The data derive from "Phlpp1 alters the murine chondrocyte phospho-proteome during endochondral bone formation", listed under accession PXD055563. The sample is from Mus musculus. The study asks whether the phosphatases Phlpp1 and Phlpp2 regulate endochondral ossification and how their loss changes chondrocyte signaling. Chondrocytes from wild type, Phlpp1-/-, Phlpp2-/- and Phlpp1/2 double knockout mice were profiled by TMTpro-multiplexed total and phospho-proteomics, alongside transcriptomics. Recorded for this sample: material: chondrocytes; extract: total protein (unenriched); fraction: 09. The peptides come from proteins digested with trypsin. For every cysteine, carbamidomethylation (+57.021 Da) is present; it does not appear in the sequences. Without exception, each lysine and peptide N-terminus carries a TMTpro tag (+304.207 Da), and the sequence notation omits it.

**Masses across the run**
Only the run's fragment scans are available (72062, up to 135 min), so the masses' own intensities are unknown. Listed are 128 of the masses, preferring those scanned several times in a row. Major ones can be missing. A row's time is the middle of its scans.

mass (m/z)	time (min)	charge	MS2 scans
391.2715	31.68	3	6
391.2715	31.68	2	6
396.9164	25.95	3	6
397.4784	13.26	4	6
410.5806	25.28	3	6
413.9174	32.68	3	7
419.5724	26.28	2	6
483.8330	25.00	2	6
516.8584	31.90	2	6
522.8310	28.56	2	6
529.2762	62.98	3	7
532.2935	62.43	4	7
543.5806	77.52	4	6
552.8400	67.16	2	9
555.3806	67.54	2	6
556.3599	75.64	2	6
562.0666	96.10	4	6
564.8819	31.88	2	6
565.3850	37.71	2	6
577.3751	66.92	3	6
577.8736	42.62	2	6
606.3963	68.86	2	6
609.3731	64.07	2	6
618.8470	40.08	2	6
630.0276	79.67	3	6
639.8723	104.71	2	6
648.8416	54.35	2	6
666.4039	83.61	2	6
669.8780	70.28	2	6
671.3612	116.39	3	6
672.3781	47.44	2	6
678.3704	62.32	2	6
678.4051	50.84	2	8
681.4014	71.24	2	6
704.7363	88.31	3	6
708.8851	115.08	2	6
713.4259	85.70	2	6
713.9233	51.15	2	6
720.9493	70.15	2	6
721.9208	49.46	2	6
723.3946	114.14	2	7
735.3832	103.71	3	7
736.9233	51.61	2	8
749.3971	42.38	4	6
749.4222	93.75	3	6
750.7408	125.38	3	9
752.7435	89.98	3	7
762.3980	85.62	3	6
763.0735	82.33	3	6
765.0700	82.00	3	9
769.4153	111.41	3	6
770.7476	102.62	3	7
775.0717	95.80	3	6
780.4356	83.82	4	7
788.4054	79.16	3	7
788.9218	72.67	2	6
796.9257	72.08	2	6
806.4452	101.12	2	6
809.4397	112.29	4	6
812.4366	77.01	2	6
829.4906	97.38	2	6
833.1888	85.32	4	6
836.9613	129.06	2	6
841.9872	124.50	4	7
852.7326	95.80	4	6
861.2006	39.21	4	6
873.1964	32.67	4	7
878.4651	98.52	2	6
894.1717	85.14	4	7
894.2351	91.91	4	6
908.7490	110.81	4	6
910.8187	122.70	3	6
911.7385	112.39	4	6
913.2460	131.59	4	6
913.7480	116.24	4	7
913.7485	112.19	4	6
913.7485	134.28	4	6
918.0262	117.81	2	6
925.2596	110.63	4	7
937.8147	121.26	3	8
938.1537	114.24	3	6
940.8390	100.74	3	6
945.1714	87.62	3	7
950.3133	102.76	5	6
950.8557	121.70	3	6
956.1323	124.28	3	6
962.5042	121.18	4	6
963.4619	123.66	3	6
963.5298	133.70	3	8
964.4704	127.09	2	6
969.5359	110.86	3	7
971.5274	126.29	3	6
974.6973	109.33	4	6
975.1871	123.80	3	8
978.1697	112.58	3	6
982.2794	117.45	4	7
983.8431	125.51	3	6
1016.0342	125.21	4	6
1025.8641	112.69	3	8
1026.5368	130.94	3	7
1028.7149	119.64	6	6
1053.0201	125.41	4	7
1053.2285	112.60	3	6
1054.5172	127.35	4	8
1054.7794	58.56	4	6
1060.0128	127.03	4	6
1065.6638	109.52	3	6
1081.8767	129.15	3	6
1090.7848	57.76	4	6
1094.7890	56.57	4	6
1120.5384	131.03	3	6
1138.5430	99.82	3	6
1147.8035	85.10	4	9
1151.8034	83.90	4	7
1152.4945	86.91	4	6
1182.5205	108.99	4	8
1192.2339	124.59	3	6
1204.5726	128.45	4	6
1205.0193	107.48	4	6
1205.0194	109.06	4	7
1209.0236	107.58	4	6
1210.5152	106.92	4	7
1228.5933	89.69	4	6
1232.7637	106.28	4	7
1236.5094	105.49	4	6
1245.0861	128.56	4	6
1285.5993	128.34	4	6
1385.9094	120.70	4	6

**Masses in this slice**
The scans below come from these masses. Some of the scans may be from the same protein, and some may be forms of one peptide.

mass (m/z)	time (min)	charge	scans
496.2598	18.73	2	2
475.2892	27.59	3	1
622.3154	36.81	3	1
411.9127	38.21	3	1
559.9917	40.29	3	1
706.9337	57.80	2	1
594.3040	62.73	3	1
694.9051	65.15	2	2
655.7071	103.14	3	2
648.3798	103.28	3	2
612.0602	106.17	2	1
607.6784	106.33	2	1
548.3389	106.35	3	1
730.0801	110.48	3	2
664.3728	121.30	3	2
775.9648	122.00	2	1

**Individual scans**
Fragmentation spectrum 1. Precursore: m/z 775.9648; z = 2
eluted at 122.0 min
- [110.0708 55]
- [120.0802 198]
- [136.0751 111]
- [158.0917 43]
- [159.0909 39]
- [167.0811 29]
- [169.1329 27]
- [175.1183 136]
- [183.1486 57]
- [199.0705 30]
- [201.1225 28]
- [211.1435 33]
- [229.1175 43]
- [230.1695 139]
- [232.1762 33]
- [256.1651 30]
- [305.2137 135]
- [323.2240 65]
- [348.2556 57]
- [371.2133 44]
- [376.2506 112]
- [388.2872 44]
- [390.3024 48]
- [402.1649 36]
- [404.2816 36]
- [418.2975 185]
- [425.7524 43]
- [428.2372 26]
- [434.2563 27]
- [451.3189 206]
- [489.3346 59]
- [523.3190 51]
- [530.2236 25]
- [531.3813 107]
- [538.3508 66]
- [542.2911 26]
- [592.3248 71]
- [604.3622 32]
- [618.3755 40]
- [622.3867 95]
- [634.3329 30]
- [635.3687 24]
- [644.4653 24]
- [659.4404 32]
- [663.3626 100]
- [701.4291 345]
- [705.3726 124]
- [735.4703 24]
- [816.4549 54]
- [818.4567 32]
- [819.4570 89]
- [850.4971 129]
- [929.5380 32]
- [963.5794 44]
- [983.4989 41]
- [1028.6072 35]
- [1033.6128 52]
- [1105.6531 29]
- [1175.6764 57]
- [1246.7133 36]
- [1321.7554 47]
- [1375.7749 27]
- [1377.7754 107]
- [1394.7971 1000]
Annotated peaks: 175.12 y1 +R | 701.43 y7 | 816.45 y8 +D | 929.54 y9 +I | 1028.61 y10 +V | 1175.68 y11 +F | 376.25 b1 +A | 523.32 b2 +F | 622.39 b3 +V | 735.47 b4 +I | 850.50 b5 +D | 963.58 b6 +L | 1105.65 b8 +AA | 158.09 y1-NH3 | 348.26 a1 | 256.17 internal-LAA | 120.08 immonium F | 305.21 cleaved tag
Match: AFVIDLAALASR
Confidence: 0.99
Source protein: CCR4-NOT transcription complex subunit 1 (Cnot1, Q6ZQ08)

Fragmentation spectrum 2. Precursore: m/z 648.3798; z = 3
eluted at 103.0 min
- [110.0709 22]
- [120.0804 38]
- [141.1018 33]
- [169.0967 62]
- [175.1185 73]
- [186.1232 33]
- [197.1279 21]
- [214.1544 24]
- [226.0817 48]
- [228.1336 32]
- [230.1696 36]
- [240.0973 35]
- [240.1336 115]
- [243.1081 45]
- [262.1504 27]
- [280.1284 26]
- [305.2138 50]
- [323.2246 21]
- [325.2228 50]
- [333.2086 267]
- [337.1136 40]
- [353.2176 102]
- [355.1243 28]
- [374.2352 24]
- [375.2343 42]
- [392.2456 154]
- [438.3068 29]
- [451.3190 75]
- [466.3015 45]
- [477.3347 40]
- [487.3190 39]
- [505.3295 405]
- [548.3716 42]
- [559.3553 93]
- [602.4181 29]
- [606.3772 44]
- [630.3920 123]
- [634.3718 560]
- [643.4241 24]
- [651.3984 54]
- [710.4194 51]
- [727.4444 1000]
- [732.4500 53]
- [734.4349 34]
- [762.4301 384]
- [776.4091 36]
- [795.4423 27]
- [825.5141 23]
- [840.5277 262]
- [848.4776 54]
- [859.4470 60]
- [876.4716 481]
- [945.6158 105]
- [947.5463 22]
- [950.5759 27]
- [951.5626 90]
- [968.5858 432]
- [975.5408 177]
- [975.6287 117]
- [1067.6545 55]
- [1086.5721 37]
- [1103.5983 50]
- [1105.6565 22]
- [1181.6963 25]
Annotated peaks: 175.12 y1 +R | 262.15 y2 +S | 375.23 y3 +L | 559.36 y5 +AL | 630.39 y6 +A | 727.44 y7 +P | 840.53 y8 +L | 968.59 y9 +Q | 1067.65 y10 +V | 1181.70 y11 +N | 392.25 b1 +S | 505.33 b2 +L | 634.37 b3 +E | 762.43 b4 +Q | 876.47 b5 +N | 975.54 b6 +V | 1103.60 b7 +Q | 710.42 y7-NH3 | 950.58 y9-H2O | 951.56 y9-NH3 | 487.32 b2-H2O | 859.45 b5-NH3 | 1086.57 b7-NH3 | 477.33 a2 | 606.38 a3 | 734.43 a4 | 848.48 a5 | 947.55 a6 | 141.10 internal-PA-CO | 169.10 internal-PA | 228.13 internal-VQ | 240.13 internal-PAA | 243.11 internal-QN | 353.22 internal-LPAA | 466.30 internal-PAALL | 305.21 cleaved tag
Match: SLEQNVQLPAALLSR
Confidence: 0.99
Source protein: DNA replication licensing factor MCM7 (Mcm7, Q61881)

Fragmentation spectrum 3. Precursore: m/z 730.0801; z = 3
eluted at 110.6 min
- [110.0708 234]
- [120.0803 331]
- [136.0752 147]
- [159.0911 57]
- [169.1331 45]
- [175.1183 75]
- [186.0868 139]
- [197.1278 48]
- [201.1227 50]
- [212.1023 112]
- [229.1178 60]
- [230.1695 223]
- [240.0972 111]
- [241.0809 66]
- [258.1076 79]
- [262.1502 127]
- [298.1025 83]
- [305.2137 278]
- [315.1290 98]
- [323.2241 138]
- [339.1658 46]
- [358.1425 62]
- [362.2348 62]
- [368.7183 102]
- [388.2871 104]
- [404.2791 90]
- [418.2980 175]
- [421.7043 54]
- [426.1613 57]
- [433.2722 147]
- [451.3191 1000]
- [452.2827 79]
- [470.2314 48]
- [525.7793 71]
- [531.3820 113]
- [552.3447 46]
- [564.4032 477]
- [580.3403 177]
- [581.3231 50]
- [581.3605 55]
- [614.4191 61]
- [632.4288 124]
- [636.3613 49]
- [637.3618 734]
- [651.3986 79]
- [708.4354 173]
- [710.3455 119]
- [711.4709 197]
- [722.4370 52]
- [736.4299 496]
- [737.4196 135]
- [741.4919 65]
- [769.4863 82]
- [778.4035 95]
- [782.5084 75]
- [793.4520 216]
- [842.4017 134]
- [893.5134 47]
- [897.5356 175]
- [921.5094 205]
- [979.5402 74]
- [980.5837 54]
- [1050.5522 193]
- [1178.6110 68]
Annotated peaks: 451.32 y1 +K | 564.40 y2 +L | 711.47 y3 +F | 782.51 y4 +A | 897.54 y5 +D | 362.23 b1 +G | 433.27 b2 +A | 580.34 b3 +F | 637.36 b4 +G | 736.43 b5 +V | 793.45 b6 +G | 921.51 b7 +Q | 1050.55 b8 +E | 1178.61 b9 +Q | 552.34 a3 | 708.44 a5 | 893.51 a7 | 186.09 internal-GQ | 201.12 internal-ID-CO | 229.12 internal-ID | 240.10 internal-QE-H2O | 258.11 internal-QE | 315.13 internal-GQE | 120.08 immonium F | 305.21 cleaved tag
Match: GAFGVGQEQIDAFLK
Confidence: 0.99
Source protein: CCR4-NOT transcription complex subunit 1 (Cnot1, Q6ZQ08)

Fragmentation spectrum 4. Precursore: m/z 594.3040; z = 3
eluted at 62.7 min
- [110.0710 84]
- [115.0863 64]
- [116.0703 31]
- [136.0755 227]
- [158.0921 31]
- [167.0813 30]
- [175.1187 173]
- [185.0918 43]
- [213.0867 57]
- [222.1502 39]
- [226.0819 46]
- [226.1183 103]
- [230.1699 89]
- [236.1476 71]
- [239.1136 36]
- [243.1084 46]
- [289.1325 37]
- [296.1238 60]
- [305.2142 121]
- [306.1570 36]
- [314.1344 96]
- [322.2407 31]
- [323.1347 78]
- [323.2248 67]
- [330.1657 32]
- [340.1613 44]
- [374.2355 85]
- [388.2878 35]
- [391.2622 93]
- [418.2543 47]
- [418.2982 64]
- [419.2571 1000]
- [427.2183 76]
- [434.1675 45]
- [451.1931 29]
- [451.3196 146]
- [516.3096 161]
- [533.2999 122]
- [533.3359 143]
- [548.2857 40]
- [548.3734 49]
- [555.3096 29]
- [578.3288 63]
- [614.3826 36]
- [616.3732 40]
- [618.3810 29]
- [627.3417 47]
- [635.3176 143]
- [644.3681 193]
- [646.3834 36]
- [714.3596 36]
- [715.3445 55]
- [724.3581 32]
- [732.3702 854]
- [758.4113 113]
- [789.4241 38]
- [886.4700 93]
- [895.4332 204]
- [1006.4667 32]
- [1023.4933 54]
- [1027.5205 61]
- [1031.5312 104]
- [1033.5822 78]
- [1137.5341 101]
Annotated peaks: 175.12 y1 +R | 306.16 y2 +M | 548.29 y4 +EL | 635.32 y5 +S | 732.37 y6 +P | 895.43 y7 +Y | 1023.49 y8 +Q | 1137.53 y9 +N | 419.26 b1 +N | 516.31 b2 +P | 644.37 b3 +Q | 758.41 b4 +N | 886.47 b5 +Q | 158.09 y1-NH3 | 289.13 y2-NH3 | 714.36 y6-H2O | 715.34 y6-NH3 | 1006.47 y8-NH3 | 627.34 b3-NH3 | 1031.53 b6-H2O | 391.26 a1 | 616.37 a3 | 167.08 internal-PS-H2O | 185.09 internal-PS | 226.12 internal-PQ | 243.11 internal-QN | 296.12 internal-PSE-H2O | 314.13 internal-PSE | 330.17 internal-SEL | 340.16 internal-PQN | 427.22 internal-PSEL | 136.08 immonium Y | 305.21 cleaved tag
Match: NPQNQYPSELMR
Confidence: 0.99
Source protein: DNA replication licensing factor MCM7 (Mcm7, Q61881)

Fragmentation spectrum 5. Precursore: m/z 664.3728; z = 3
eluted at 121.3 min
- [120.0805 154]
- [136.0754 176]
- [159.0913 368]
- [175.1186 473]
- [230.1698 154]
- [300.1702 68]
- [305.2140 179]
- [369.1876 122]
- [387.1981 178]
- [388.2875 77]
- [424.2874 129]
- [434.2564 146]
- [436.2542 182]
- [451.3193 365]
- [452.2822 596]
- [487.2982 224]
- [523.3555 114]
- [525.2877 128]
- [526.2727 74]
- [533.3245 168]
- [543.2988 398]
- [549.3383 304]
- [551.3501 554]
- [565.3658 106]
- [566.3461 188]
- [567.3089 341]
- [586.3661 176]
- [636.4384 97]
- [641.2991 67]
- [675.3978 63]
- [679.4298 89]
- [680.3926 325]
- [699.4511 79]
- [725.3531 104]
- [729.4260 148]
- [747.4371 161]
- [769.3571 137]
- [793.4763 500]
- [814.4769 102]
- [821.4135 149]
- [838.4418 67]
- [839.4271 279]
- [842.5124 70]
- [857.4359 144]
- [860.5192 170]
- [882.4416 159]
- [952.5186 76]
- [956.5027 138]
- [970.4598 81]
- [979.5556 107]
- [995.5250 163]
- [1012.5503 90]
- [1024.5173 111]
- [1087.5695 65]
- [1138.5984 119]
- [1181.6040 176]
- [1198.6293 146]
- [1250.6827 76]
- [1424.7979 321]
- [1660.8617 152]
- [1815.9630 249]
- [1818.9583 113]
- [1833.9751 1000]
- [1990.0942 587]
Annotated peaks: 175.12 y1 +R | 387.20 y3 +PD | 543.30 y4 +R | 1012.55 y8 | 1198.63 y9 +W | 1424.80 y11 +LL | 452.28 b1 +F | 567.31 b2 +D | 680.39 b3 +L | 793.48 b4 +L | 979.56 b5 +W | 369.19 y3-H2O | 525.29 y4-H2O | 526.27 y4-NH3 | 641.30 y5-NH3 | 769.36 y6-NH3 | 882.44 y7-NH3 | 995.53 y8-NH3 | 1181.60 y9-NH3 | 424.29 a1 | 300.17 internal-LW | 120.08 immonium F | 159.09 immonium W | 305.21 cleaved tag
Match: FDLLWLIQDRPDR
Confidence: 0.99
Source protein: DNA replication licensing factor MCM7 (Mcm7, Q61881)

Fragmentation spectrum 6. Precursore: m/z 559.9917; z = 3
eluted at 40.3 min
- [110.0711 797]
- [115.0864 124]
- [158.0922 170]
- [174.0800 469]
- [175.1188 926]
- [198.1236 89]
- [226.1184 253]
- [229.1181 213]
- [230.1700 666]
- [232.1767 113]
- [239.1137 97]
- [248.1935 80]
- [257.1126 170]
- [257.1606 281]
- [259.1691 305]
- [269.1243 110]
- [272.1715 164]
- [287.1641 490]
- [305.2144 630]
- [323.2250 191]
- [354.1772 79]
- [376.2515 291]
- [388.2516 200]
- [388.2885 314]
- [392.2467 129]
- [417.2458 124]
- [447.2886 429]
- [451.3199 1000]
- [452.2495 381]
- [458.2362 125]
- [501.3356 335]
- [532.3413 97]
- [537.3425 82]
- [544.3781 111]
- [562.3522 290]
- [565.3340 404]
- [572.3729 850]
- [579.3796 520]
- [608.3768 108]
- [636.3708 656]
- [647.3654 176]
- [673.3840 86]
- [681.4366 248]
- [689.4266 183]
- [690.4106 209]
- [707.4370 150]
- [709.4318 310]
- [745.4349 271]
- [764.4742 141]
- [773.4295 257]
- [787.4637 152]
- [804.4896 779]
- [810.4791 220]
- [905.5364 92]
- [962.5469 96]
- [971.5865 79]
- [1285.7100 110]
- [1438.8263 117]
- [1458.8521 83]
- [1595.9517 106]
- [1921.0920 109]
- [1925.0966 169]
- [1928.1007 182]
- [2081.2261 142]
Annotated peaks: 451.32 y1 +K | 579.38 y2 +Q | 707.44 y3 +Q | 804.49 y4 +P | 905.54 y5 +T | 452.25 b1 +M[+15.9949] | 565.33 b2 +L | 636.37 b3 +A | 773.43 b4 +H | 562.35 y2-NH3 | 689.43 y3-H2O | 690.41 y3-NH3 | 787.46 y4-NH3 | 501.34 b2-CH4SO | 572.37 b3-CH4SO | 709.43 b4-CH4SO | 810.48 b5-CH4SO | 537.34 a2 | 608.38 a3 | 745.43 a4 | 354.18 internal-PQQ | 110.07 immonium H | 305.21 cleaved tag
Match: M[+15.9949]LAHTPQQK
Confidence: 0.99
Source protein: CCR4-NOT transcription complex subunit 1 (Cnot1, Q6ZQ08)

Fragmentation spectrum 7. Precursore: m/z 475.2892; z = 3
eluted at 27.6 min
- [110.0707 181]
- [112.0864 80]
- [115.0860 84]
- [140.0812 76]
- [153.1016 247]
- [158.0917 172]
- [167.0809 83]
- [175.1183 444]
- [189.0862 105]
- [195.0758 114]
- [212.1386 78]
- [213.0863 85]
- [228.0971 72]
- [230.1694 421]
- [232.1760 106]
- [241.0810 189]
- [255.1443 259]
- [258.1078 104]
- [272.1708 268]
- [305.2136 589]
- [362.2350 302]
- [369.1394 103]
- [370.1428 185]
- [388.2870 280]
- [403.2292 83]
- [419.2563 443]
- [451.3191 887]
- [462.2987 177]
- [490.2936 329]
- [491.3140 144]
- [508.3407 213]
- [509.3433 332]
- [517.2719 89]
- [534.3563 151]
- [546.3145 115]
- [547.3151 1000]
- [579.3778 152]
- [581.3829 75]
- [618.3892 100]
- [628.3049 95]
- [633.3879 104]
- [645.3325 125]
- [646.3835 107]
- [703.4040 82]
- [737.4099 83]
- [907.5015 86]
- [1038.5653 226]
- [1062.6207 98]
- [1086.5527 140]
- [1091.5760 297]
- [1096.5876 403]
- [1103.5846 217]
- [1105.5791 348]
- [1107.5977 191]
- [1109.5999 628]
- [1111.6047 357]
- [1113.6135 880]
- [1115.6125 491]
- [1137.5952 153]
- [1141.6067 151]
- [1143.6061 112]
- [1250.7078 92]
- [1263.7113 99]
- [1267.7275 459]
Annotated peaks: 175.12 y1 +R | 272.17 y2 +P | 1062.62 y7 | 362.24 b1 +G | 546.31 b3 +PS | 158.09 y1-NH3 | 255.14 y2-NH3 | 112.09 immonium R-NH3 | 305.21 cleaved tag
Match: GPSSSKPR
Confidence: 0.90
Source protein: DNA replication licensing factor MCM7 (Mcm7, Q61881)

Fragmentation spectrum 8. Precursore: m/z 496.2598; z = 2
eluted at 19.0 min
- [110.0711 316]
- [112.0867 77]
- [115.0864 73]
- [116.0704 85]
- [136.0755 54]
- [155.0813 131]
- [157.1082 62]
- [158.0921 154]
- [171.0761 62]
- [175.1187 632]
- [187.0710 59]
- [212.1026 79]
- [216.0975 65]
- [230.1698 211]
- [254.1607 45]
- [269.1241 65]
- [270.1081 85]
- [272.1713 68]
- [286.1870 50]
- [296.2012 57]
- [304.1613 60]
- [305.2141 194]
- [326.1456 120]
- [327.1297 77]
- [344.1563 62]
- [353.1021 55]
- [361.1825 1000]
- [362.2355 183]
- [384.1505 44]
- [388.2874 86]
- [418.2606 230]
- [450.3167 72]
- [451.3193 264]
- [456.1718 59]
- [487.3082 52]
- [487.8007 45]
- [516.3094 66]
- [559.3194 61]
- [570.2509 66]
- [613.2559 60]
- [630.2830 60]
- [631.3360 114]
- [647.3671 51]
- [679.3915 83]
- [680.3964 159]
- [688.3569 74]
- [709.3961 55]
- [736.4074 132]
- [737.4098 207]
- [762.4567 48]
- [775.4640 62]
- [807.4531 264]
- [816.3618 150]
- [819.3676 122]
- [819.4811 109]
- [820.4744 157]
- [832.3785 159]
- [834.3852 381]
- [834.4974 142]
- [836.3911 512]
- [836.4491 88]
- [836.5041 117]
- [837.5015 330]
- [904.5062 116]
Annotated peaks: 175.12 y1 +R | 304.16 y2 +E | 361.18 y3 +G | 630.28 y6 +PGD | 362.24 b1 +G | 516.31 b3 +PG | 631.34 b4 +D | 688.36 b5 +G | 157.11 y1-H2O | 158.09 y1-NH3 | 344.16 y3-NH3 | 613.26 y6-NH3 | 270.11 internal-PGD | 327.13 internal-PGDG | 456.17 internal-PGDGE | 112.09 immonium R-NH3 | 305.21 cleaved tag
Match: GPGDGER
Confidence: 0.98
Source protein: Pre-mRNA-processing factor 40 homolog A (Prpf40a, Q9R1C7)

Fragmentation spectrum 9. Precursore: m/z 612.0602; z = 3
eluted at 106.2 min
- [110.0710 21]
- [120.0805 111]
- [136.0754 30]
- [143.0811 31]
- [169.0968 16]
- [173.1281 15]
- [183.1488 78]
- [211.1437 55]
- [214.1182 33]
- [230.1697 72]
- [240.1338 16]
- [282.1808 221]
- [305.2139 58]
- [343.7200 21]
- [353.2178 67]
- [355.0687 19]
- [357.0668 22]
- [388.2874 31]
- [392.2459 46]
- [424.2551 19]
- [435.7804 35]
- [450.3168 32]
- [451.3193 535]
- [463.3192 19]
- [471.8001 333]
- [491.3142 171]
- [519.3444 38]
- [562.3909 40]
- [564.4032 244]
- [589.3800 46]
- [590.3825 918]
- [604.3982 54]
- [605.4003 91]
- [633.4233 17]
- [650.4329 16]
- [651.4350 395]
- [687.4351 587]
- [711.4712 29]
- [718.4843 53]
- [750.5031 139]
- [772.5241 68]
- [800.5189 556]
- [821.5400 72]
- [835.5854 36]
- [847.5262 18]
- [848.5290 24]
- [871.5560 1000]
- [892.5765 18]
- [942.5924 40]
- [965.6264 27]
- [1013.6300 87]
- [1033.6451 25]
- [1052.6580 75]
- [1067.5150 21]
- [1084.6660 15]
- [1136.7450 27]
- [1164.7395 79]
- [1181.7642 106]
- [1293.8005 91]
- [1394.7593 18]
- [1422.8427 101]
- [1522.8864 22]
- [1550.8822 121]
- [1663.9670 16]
Annotated peaks: none made
Match: unassigned

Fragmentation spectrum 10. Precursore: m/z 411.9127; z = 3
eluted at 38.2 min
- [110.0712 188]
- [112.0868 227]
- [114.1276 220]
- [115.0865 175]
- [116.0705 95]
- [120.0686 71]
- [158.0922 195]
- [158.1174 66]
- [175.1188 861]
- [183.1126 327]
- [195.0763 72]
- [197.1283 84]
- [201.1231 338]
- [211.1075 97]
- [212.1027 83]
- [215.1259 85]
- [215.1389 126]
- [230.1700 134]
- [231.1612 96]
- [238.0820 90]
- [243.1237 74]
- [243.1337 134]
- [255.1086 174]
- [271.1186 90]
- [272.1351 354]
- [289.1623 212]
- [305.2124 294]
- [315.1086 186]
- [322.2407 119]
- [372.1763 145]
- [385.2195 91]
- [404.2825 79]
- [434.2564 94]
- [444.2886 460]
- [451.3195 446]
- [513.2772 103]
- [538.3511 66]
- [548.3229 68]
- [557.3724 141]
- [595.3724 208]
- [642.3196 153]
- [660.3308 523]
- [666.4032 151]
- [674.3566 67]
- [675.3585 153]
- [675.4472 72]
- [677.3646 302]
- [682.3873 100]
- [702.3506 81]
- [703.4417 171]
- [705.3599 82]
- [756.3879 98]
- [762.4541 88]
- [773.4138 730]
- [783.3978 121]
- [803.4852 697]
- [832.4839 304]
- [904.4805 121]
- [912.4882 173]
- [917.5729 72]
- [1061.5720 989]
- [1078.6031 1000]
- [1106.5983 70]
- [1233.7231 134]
Annotated peaks: 175.12 y1 +R | 289.16 y2 +N | 660.33 y5 +EEI | 773.41 y6 +L | 231.16 b1 2+ +R | 703.44 b3 +LE | 832.48 b4 +E | 158.09 y1-NH3 | 272.14 y2-NH3 | 385.22 y3-NH3 | 513.28 y4-H2O | 642.32 y5-H2O | 756.39 y6-NH3 | 557.37 b2-NH3 | 675.45 a3 | 1233.72 prec | 372.18 internal-LEE | 112.09 immonium R-NH3 | 305.21 cleaved tag
Match: RLEEINR
Confidence: 0.85
Competing matches: RIEELNR (0.10)
The I/L forms fit the peaks equally well.
Source protein: Allograft inflammatory factor 1-like (Aif1l, Q9EQX4) (or a close relative)

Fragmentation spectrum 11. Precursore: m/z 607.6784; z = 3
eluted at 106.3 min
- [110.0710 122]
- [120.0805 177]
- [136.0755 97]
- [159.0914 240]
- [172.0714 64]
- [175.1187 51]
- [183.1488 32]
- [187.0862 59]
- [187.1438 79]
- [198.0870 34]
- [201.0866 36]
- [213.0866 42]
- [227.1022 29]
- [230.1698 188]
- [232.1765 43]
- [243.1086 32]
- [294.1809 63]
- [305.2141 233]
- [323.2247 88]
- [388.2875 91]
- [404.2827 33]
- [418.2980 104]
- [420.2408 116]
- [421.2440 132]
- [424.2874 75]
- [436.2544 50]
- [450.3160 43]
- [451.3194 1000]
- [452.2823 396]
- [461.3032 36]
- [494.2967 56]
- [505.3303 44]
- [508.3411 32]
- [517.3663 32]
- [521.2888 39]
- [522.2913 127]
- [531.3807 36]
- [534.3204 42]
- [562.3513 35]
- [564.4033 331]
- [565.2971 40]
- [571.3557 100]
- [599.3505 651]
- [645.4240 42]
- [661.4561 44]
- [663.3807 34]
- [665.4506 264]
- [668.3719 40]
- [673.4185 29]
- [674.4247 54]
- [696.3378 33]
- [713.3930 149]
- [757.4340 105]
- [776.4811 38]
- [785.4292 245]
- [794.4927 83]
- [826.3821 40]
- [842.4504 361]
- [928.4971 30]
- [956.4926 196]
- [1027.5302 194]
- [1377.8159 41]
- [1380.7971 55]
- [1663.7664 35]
Annotated peaks: 451.32 y1 +K | 564.40 y2 +L | 665.45 y3 +T | 794.49 y4 +E | 452.28 b1 +F | 599.35 b2 +F | 785.43 b3 +W | 842.45 b4 +G | 956.49 b5 +N | 1027.53 b6 +A | 776.48 y4-H2O | 424.29 a1 | 571.36 a2 | 757.43 a3 | 928.50 a5 | 172.07 internal-GN | 201.09 internal-AE | 243.11 internal-GNA | 120.08 immonium F | 159.09 immonium W | 305.21 cleaved tag
Match: FFWGNAETLK
Confidence: 0.99
Source protein: Nardilysin (Nrdc, Q8BHG1)

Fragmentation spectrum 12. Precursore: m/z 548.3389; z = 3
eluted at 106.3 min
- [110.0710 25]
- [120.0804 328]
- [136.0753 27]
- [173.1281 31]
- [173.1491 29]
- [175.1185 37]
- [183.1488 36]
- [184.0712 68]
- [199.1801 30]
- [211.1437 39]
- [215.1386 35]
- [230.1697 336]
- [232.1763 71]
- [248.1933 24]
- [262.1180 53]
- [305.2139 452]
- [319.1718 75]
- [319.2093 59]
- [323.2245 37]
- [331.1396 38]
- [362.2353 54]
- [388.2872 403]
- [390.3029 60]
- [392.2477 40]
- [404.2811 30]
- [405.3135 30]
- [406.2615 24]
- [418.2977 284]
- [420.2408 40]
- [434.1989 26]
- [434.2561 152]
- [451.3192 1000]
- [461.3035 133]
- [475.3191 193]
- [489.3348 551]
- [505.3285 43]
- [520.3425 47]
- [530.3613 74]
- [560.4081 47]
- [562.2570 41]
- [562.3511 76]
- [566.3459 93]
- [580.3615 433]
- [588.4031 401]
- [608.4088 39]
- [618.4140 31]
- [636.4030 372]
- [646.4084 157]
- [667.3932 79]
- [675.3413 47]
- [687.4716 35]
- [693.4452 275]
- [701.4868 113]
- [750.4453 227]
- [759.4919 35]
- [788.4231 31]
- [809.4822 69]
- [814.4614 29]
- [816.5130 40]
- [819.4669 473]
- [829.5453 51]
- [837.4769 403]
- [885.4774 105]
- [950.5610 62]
Annotated peaks: 451.32 y1 +K | 580.36 y2 +E | 693.45 y3 +L | 418.30 b1 +L | 489.33 b2 +A | 636.40 b3 +F | 750.45 b4 +N | 837.48 b5 +S | 950.56 b6 +L | 562.35 y2-H2O | 819.47 b5-H2O | 390.30 a1 | 608.41 a3 | 809.48 a5 | 262.12 internal-FN | 120.08 immonium F | 305.21 cleaved tag
Match: LAFNSLLEK
Confidence: 0.99
Source protein: Pre-mRNA-processing factor 40 homolog A (Prpf40a, Q9R1C7)

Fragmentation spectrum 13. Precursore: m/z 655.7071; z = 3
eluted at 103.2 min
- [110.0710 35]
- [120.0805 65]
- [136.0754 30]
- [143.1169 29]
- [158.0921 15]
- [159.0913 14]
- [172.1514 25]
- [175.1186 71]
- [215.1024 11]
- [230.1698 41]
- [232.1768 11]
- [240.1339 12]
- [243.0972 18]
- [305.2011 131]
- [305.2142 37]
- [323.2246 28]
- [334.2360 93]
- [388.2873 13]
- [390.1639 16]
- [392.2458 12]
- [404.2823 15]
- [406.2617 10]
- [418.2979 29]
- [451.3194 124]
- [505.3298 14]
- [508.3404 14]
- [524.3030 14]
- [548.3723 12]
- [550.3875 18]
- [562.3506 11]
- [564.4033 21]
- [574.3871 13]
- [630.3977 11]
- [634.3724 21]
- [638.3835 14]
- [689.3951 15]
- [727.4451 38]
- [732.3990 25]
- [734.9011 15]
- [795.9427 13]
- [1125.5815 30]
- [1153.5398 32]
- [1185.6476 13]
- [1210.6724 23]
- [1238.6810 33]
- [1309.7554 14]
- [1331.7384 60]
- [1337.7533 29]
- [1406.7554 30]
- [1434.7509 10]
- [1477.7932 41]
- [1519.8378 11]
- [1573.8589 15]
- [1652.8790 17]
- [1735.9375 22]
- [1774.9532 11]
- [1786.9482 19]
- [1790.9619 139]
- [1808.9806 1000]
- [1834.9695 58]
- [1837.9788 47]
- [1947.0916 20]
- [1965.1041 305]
Annotated peaks: 175.12 y1 +R | 630.40 y6 | 727.45 y7 +P | 1309.76 y12 | 1573.86 y14 +LE[+21.9819] | 392.25 b1 +S | 505.33 b2 +L | 1125.58 b7 | 1406.76 b10 +LPA | 1477.79 b11 +A | 158.09 y1-NH3 | 1965.10 prec | 305.21 cleaved tag
Match: SLEQNVQLPAALLSR and a sodium ion in place of a proton (+21.982 Da), position not fixed by the fragments
Confidence: 0.40
Source protein: DNA replication licensing factor MCM7 (Mcm7, Q61881), if the peptide is right

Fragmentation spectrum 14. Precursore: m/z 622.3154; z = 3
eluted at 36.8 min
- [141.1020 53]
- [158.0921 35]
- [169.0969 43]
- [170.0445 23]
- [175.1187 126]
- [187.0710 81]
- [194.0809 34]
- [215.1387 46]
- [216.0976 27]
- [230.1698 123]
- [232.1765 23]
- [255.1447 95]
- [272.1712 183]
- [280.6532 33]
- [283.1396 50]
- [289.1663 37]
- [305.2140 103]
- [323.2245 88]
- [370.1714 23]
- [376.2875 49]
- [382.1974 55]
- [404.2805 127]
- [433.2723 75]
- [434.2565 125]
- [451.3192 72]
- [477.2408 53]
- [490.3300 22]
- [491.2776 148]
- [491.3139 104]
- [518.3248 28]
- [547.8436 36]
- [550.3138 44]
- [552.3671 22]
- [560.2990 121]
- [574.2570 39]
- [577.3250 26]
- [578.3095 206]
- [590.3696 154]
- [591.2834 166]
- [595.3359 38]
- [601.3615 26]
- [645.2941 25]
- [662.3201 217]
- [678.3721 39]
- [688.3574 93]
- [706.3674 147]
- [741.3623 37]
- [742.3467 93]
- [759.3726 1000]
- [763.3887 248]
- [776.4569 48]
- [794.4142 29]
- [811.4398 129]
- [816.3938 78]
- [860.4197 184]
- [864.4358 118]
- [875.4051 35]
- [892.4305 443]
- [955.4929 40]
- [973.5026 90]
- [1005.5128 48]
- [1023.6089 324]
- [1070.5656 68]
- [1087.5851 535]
Annotated peaks: 175.12 y1 +R | 477.24 y4 +SQS | 591.28 y5 +N | 662.32 y6 +A | 759.37 y7 +P | 860.42 y8 +T | 973.50 y9 +L | 434.26 b1 +E | 491.28 b2 +G | 578.31 b3 +S | 706.37 b4 +Q | 763.39 b5 +G | 892.43 b6 +E | 1005.51 b7 +L | 158.09 y1-NH3 | 574.26 y5-NH3 | 645.29 y6-NH3 | 741.36 y7-H2O | 742.35 y7-NH3 | 955.49 y9-H2O | 560.30 b3-H2O | 688.36 b4-H2O | 875.41 b6-NH3 | 550.31 a3 | 678.37 a4 | 864.44 a6 | 141.10 internal-PA-CO | 169.10 internal-PA | 187.07 internal-GE | 215.14 internal-LT | 216.10 internal-SQ | 283.14 internal-PAN | 370.17 internal-PANS | 305.21 cleaved tag
Match: EGSQGELTPANSQSR
Confidence: 0.99
Source protein: COP9 signalosome complex subunit 1 (Gps1, Q99LD4)

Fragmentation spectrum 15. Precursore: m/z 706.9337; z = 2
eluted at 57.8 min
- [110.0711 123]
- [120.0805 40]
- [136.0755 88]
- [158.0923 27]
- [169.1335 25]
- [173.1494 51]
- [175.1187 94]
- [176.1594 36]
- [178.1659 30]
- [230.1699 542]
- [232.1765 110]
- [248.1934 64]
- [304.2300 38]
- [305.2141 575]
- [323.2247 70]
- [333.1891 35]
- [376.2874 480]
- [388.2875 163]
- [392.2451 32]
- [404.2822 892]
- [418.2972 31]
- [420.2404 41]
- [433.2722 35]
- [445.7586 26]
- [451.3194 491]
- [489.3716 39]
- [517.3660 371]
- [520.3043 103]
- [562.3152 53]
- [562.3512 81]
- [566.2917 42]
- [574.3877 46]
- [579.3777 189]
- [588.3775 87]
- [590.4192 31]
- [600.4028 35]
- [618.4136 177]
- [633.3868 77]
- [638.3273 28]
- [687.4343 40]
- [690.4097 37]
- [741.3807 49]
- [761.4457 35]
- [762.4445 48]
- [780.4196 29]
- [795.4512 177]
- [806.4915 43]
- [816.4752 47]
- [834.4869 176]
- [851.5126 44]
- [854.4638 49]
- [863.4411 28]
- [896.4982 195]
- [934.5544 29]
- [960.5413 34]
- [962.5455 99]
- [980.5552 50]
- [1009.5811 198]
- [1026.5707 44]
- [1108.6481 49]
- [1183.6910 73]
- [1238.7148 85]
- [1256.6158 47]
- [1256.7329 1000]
Annotated peaks: 451.32 y1 +K | 579.38 y2 +Q | 795.45 y4 +SE | 896.50 y5 +T | 1009.58 y6 +L | 404.28 b1 +V | 517.37 b2 +L | 618.41 b3 +T | 834.49 b5 +SE | 962.55 b6 +Q | 562.35 y2-NH3 | 690.41 y3-H2O | 600.40 b3-H2O | 687.43 b4-H2O | 816.48 b5-H2O | 376.29 a1 | 489.37 a2 | 590.42 a3 | 806.49 a5 | 934.55 a6 | 305.21 cleaved tag
Match: VLTSEQK
Confidence: 0.98
Source protein: Uridine-cytidine kinase 2 (Uck2, Q99PM9)

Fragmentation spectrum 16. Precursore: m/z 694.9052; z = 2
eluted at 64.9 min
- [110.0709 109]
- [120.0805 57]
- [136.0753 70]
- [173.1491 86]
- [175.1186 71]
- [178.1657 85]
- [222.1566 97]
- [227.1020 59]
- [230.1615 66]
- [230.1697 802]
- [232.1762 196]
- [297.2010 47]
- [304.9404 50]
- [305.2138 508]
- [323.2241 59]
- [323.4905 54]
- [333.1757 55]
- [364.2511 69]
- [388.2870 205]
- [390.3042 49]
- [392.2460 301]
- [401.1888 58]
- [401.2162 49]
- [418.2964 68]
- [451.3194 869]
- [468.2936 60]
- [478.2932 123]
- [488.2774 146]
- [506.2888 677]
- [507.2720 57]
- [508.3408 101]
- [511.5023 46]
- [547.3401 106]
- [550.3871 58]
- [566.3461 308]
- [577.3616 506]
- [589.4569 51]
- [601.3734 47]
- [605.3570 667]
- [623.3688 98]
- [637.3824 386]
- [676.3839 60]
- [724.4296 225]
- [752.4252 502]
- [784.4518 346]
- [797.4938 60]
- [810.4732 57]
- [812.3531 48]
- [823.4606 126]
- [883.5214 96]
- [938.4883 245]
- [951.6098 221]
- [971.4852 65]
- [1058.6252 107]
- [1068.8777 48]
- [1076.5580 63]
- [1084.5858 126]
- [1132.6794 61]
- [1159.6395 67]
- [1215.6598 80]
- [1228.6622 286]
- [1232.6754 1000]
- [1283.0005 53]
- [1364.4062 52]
Annotated peaks: 451.32 y1 +K | 566.35 y2 +D | 637.38 y3 +A | 784.45 y4 +F | 883.52 y5 +V | 392.25 b1 +S | 506.29 b2 +N | 605.36 b3 +V | 752.43 b4 +F | 823.46 b5 +A | 938.49 b6 +D | 488.28 b2-H2O | 364.25 a1 | 478.29 a2 | 577.36 a3 | 724.43 a4 | 120.08 immonium F | 305.21 cleaved tag
Match: SNVFADK
Confidence: 0.99
Source protein: Nucleolar protein 14 (Nop14, Q8R3N1)

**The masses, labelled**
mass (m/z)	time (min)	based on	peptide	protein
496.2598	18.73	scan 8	GPGDGER	Prpf40a
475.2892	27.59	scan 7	GPSSSKPR	Mcm7
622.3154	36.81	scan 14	EGSQGELTPANSQSR	Gps1
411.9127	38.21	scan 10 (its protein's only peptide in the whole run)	RLEEINR	Aif1l (or a close relative) (rests on one peptide)
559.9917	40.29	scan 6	M[+15.9949]LAHTPQQK	Cnot1
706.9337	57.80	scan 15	VLTSEQK	Uck2
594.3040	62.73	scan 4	NPQNQYPSELMR	Mcm7
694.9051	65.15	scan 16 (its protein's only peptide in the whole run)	SNVFADK	Nop14 (rests on one peptide)
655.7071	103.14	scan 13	SLEQNVQLPAALLSR plus a sodium ion in place of a proton (+21.982 Da), site not determined (only a guess)	Mcm7, if the peptide is right
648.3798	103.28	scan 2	SLEQNVQLPAALLSR	Mcm7
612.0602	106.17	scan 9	unassigned	-
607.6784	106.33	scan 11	FFWGNAETLK	Nrdc
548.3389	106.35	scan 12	LAFNSLLEK	Prpf40a
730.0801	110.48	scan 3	GAFGVGQEQIDAFLK	Cnot1
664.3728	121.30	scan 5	FDLLWLIQDRPDR	Mcm7
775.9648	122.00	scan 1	AFVIDLAALASR	Cnot1

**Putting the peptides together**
- Scans 1, 3 and 6: 3 peptides of CCR4-NOT transcription complex subunit 1 (Cnot1, Q6ZQ08). These scans cover residues 194-208, 580-591 and 2050-2058 of its 2375 residues.
- Scans 2, 4, 5 and 7: 4 peptides of DNA replication licensing factor MCM7 (Mcm7, Q61881). These scans cover residues 121-132, 140-147 and 500-527 of its 719 residues. Scan 13 may belong here too.
- Scans 8 and 12: 2 peptides of Pre-mRNA-processing factor 40 homolog A (Prpf40a, Q9R1C7). These scans cover residues 25-31 and 715-723 of its 953 residues.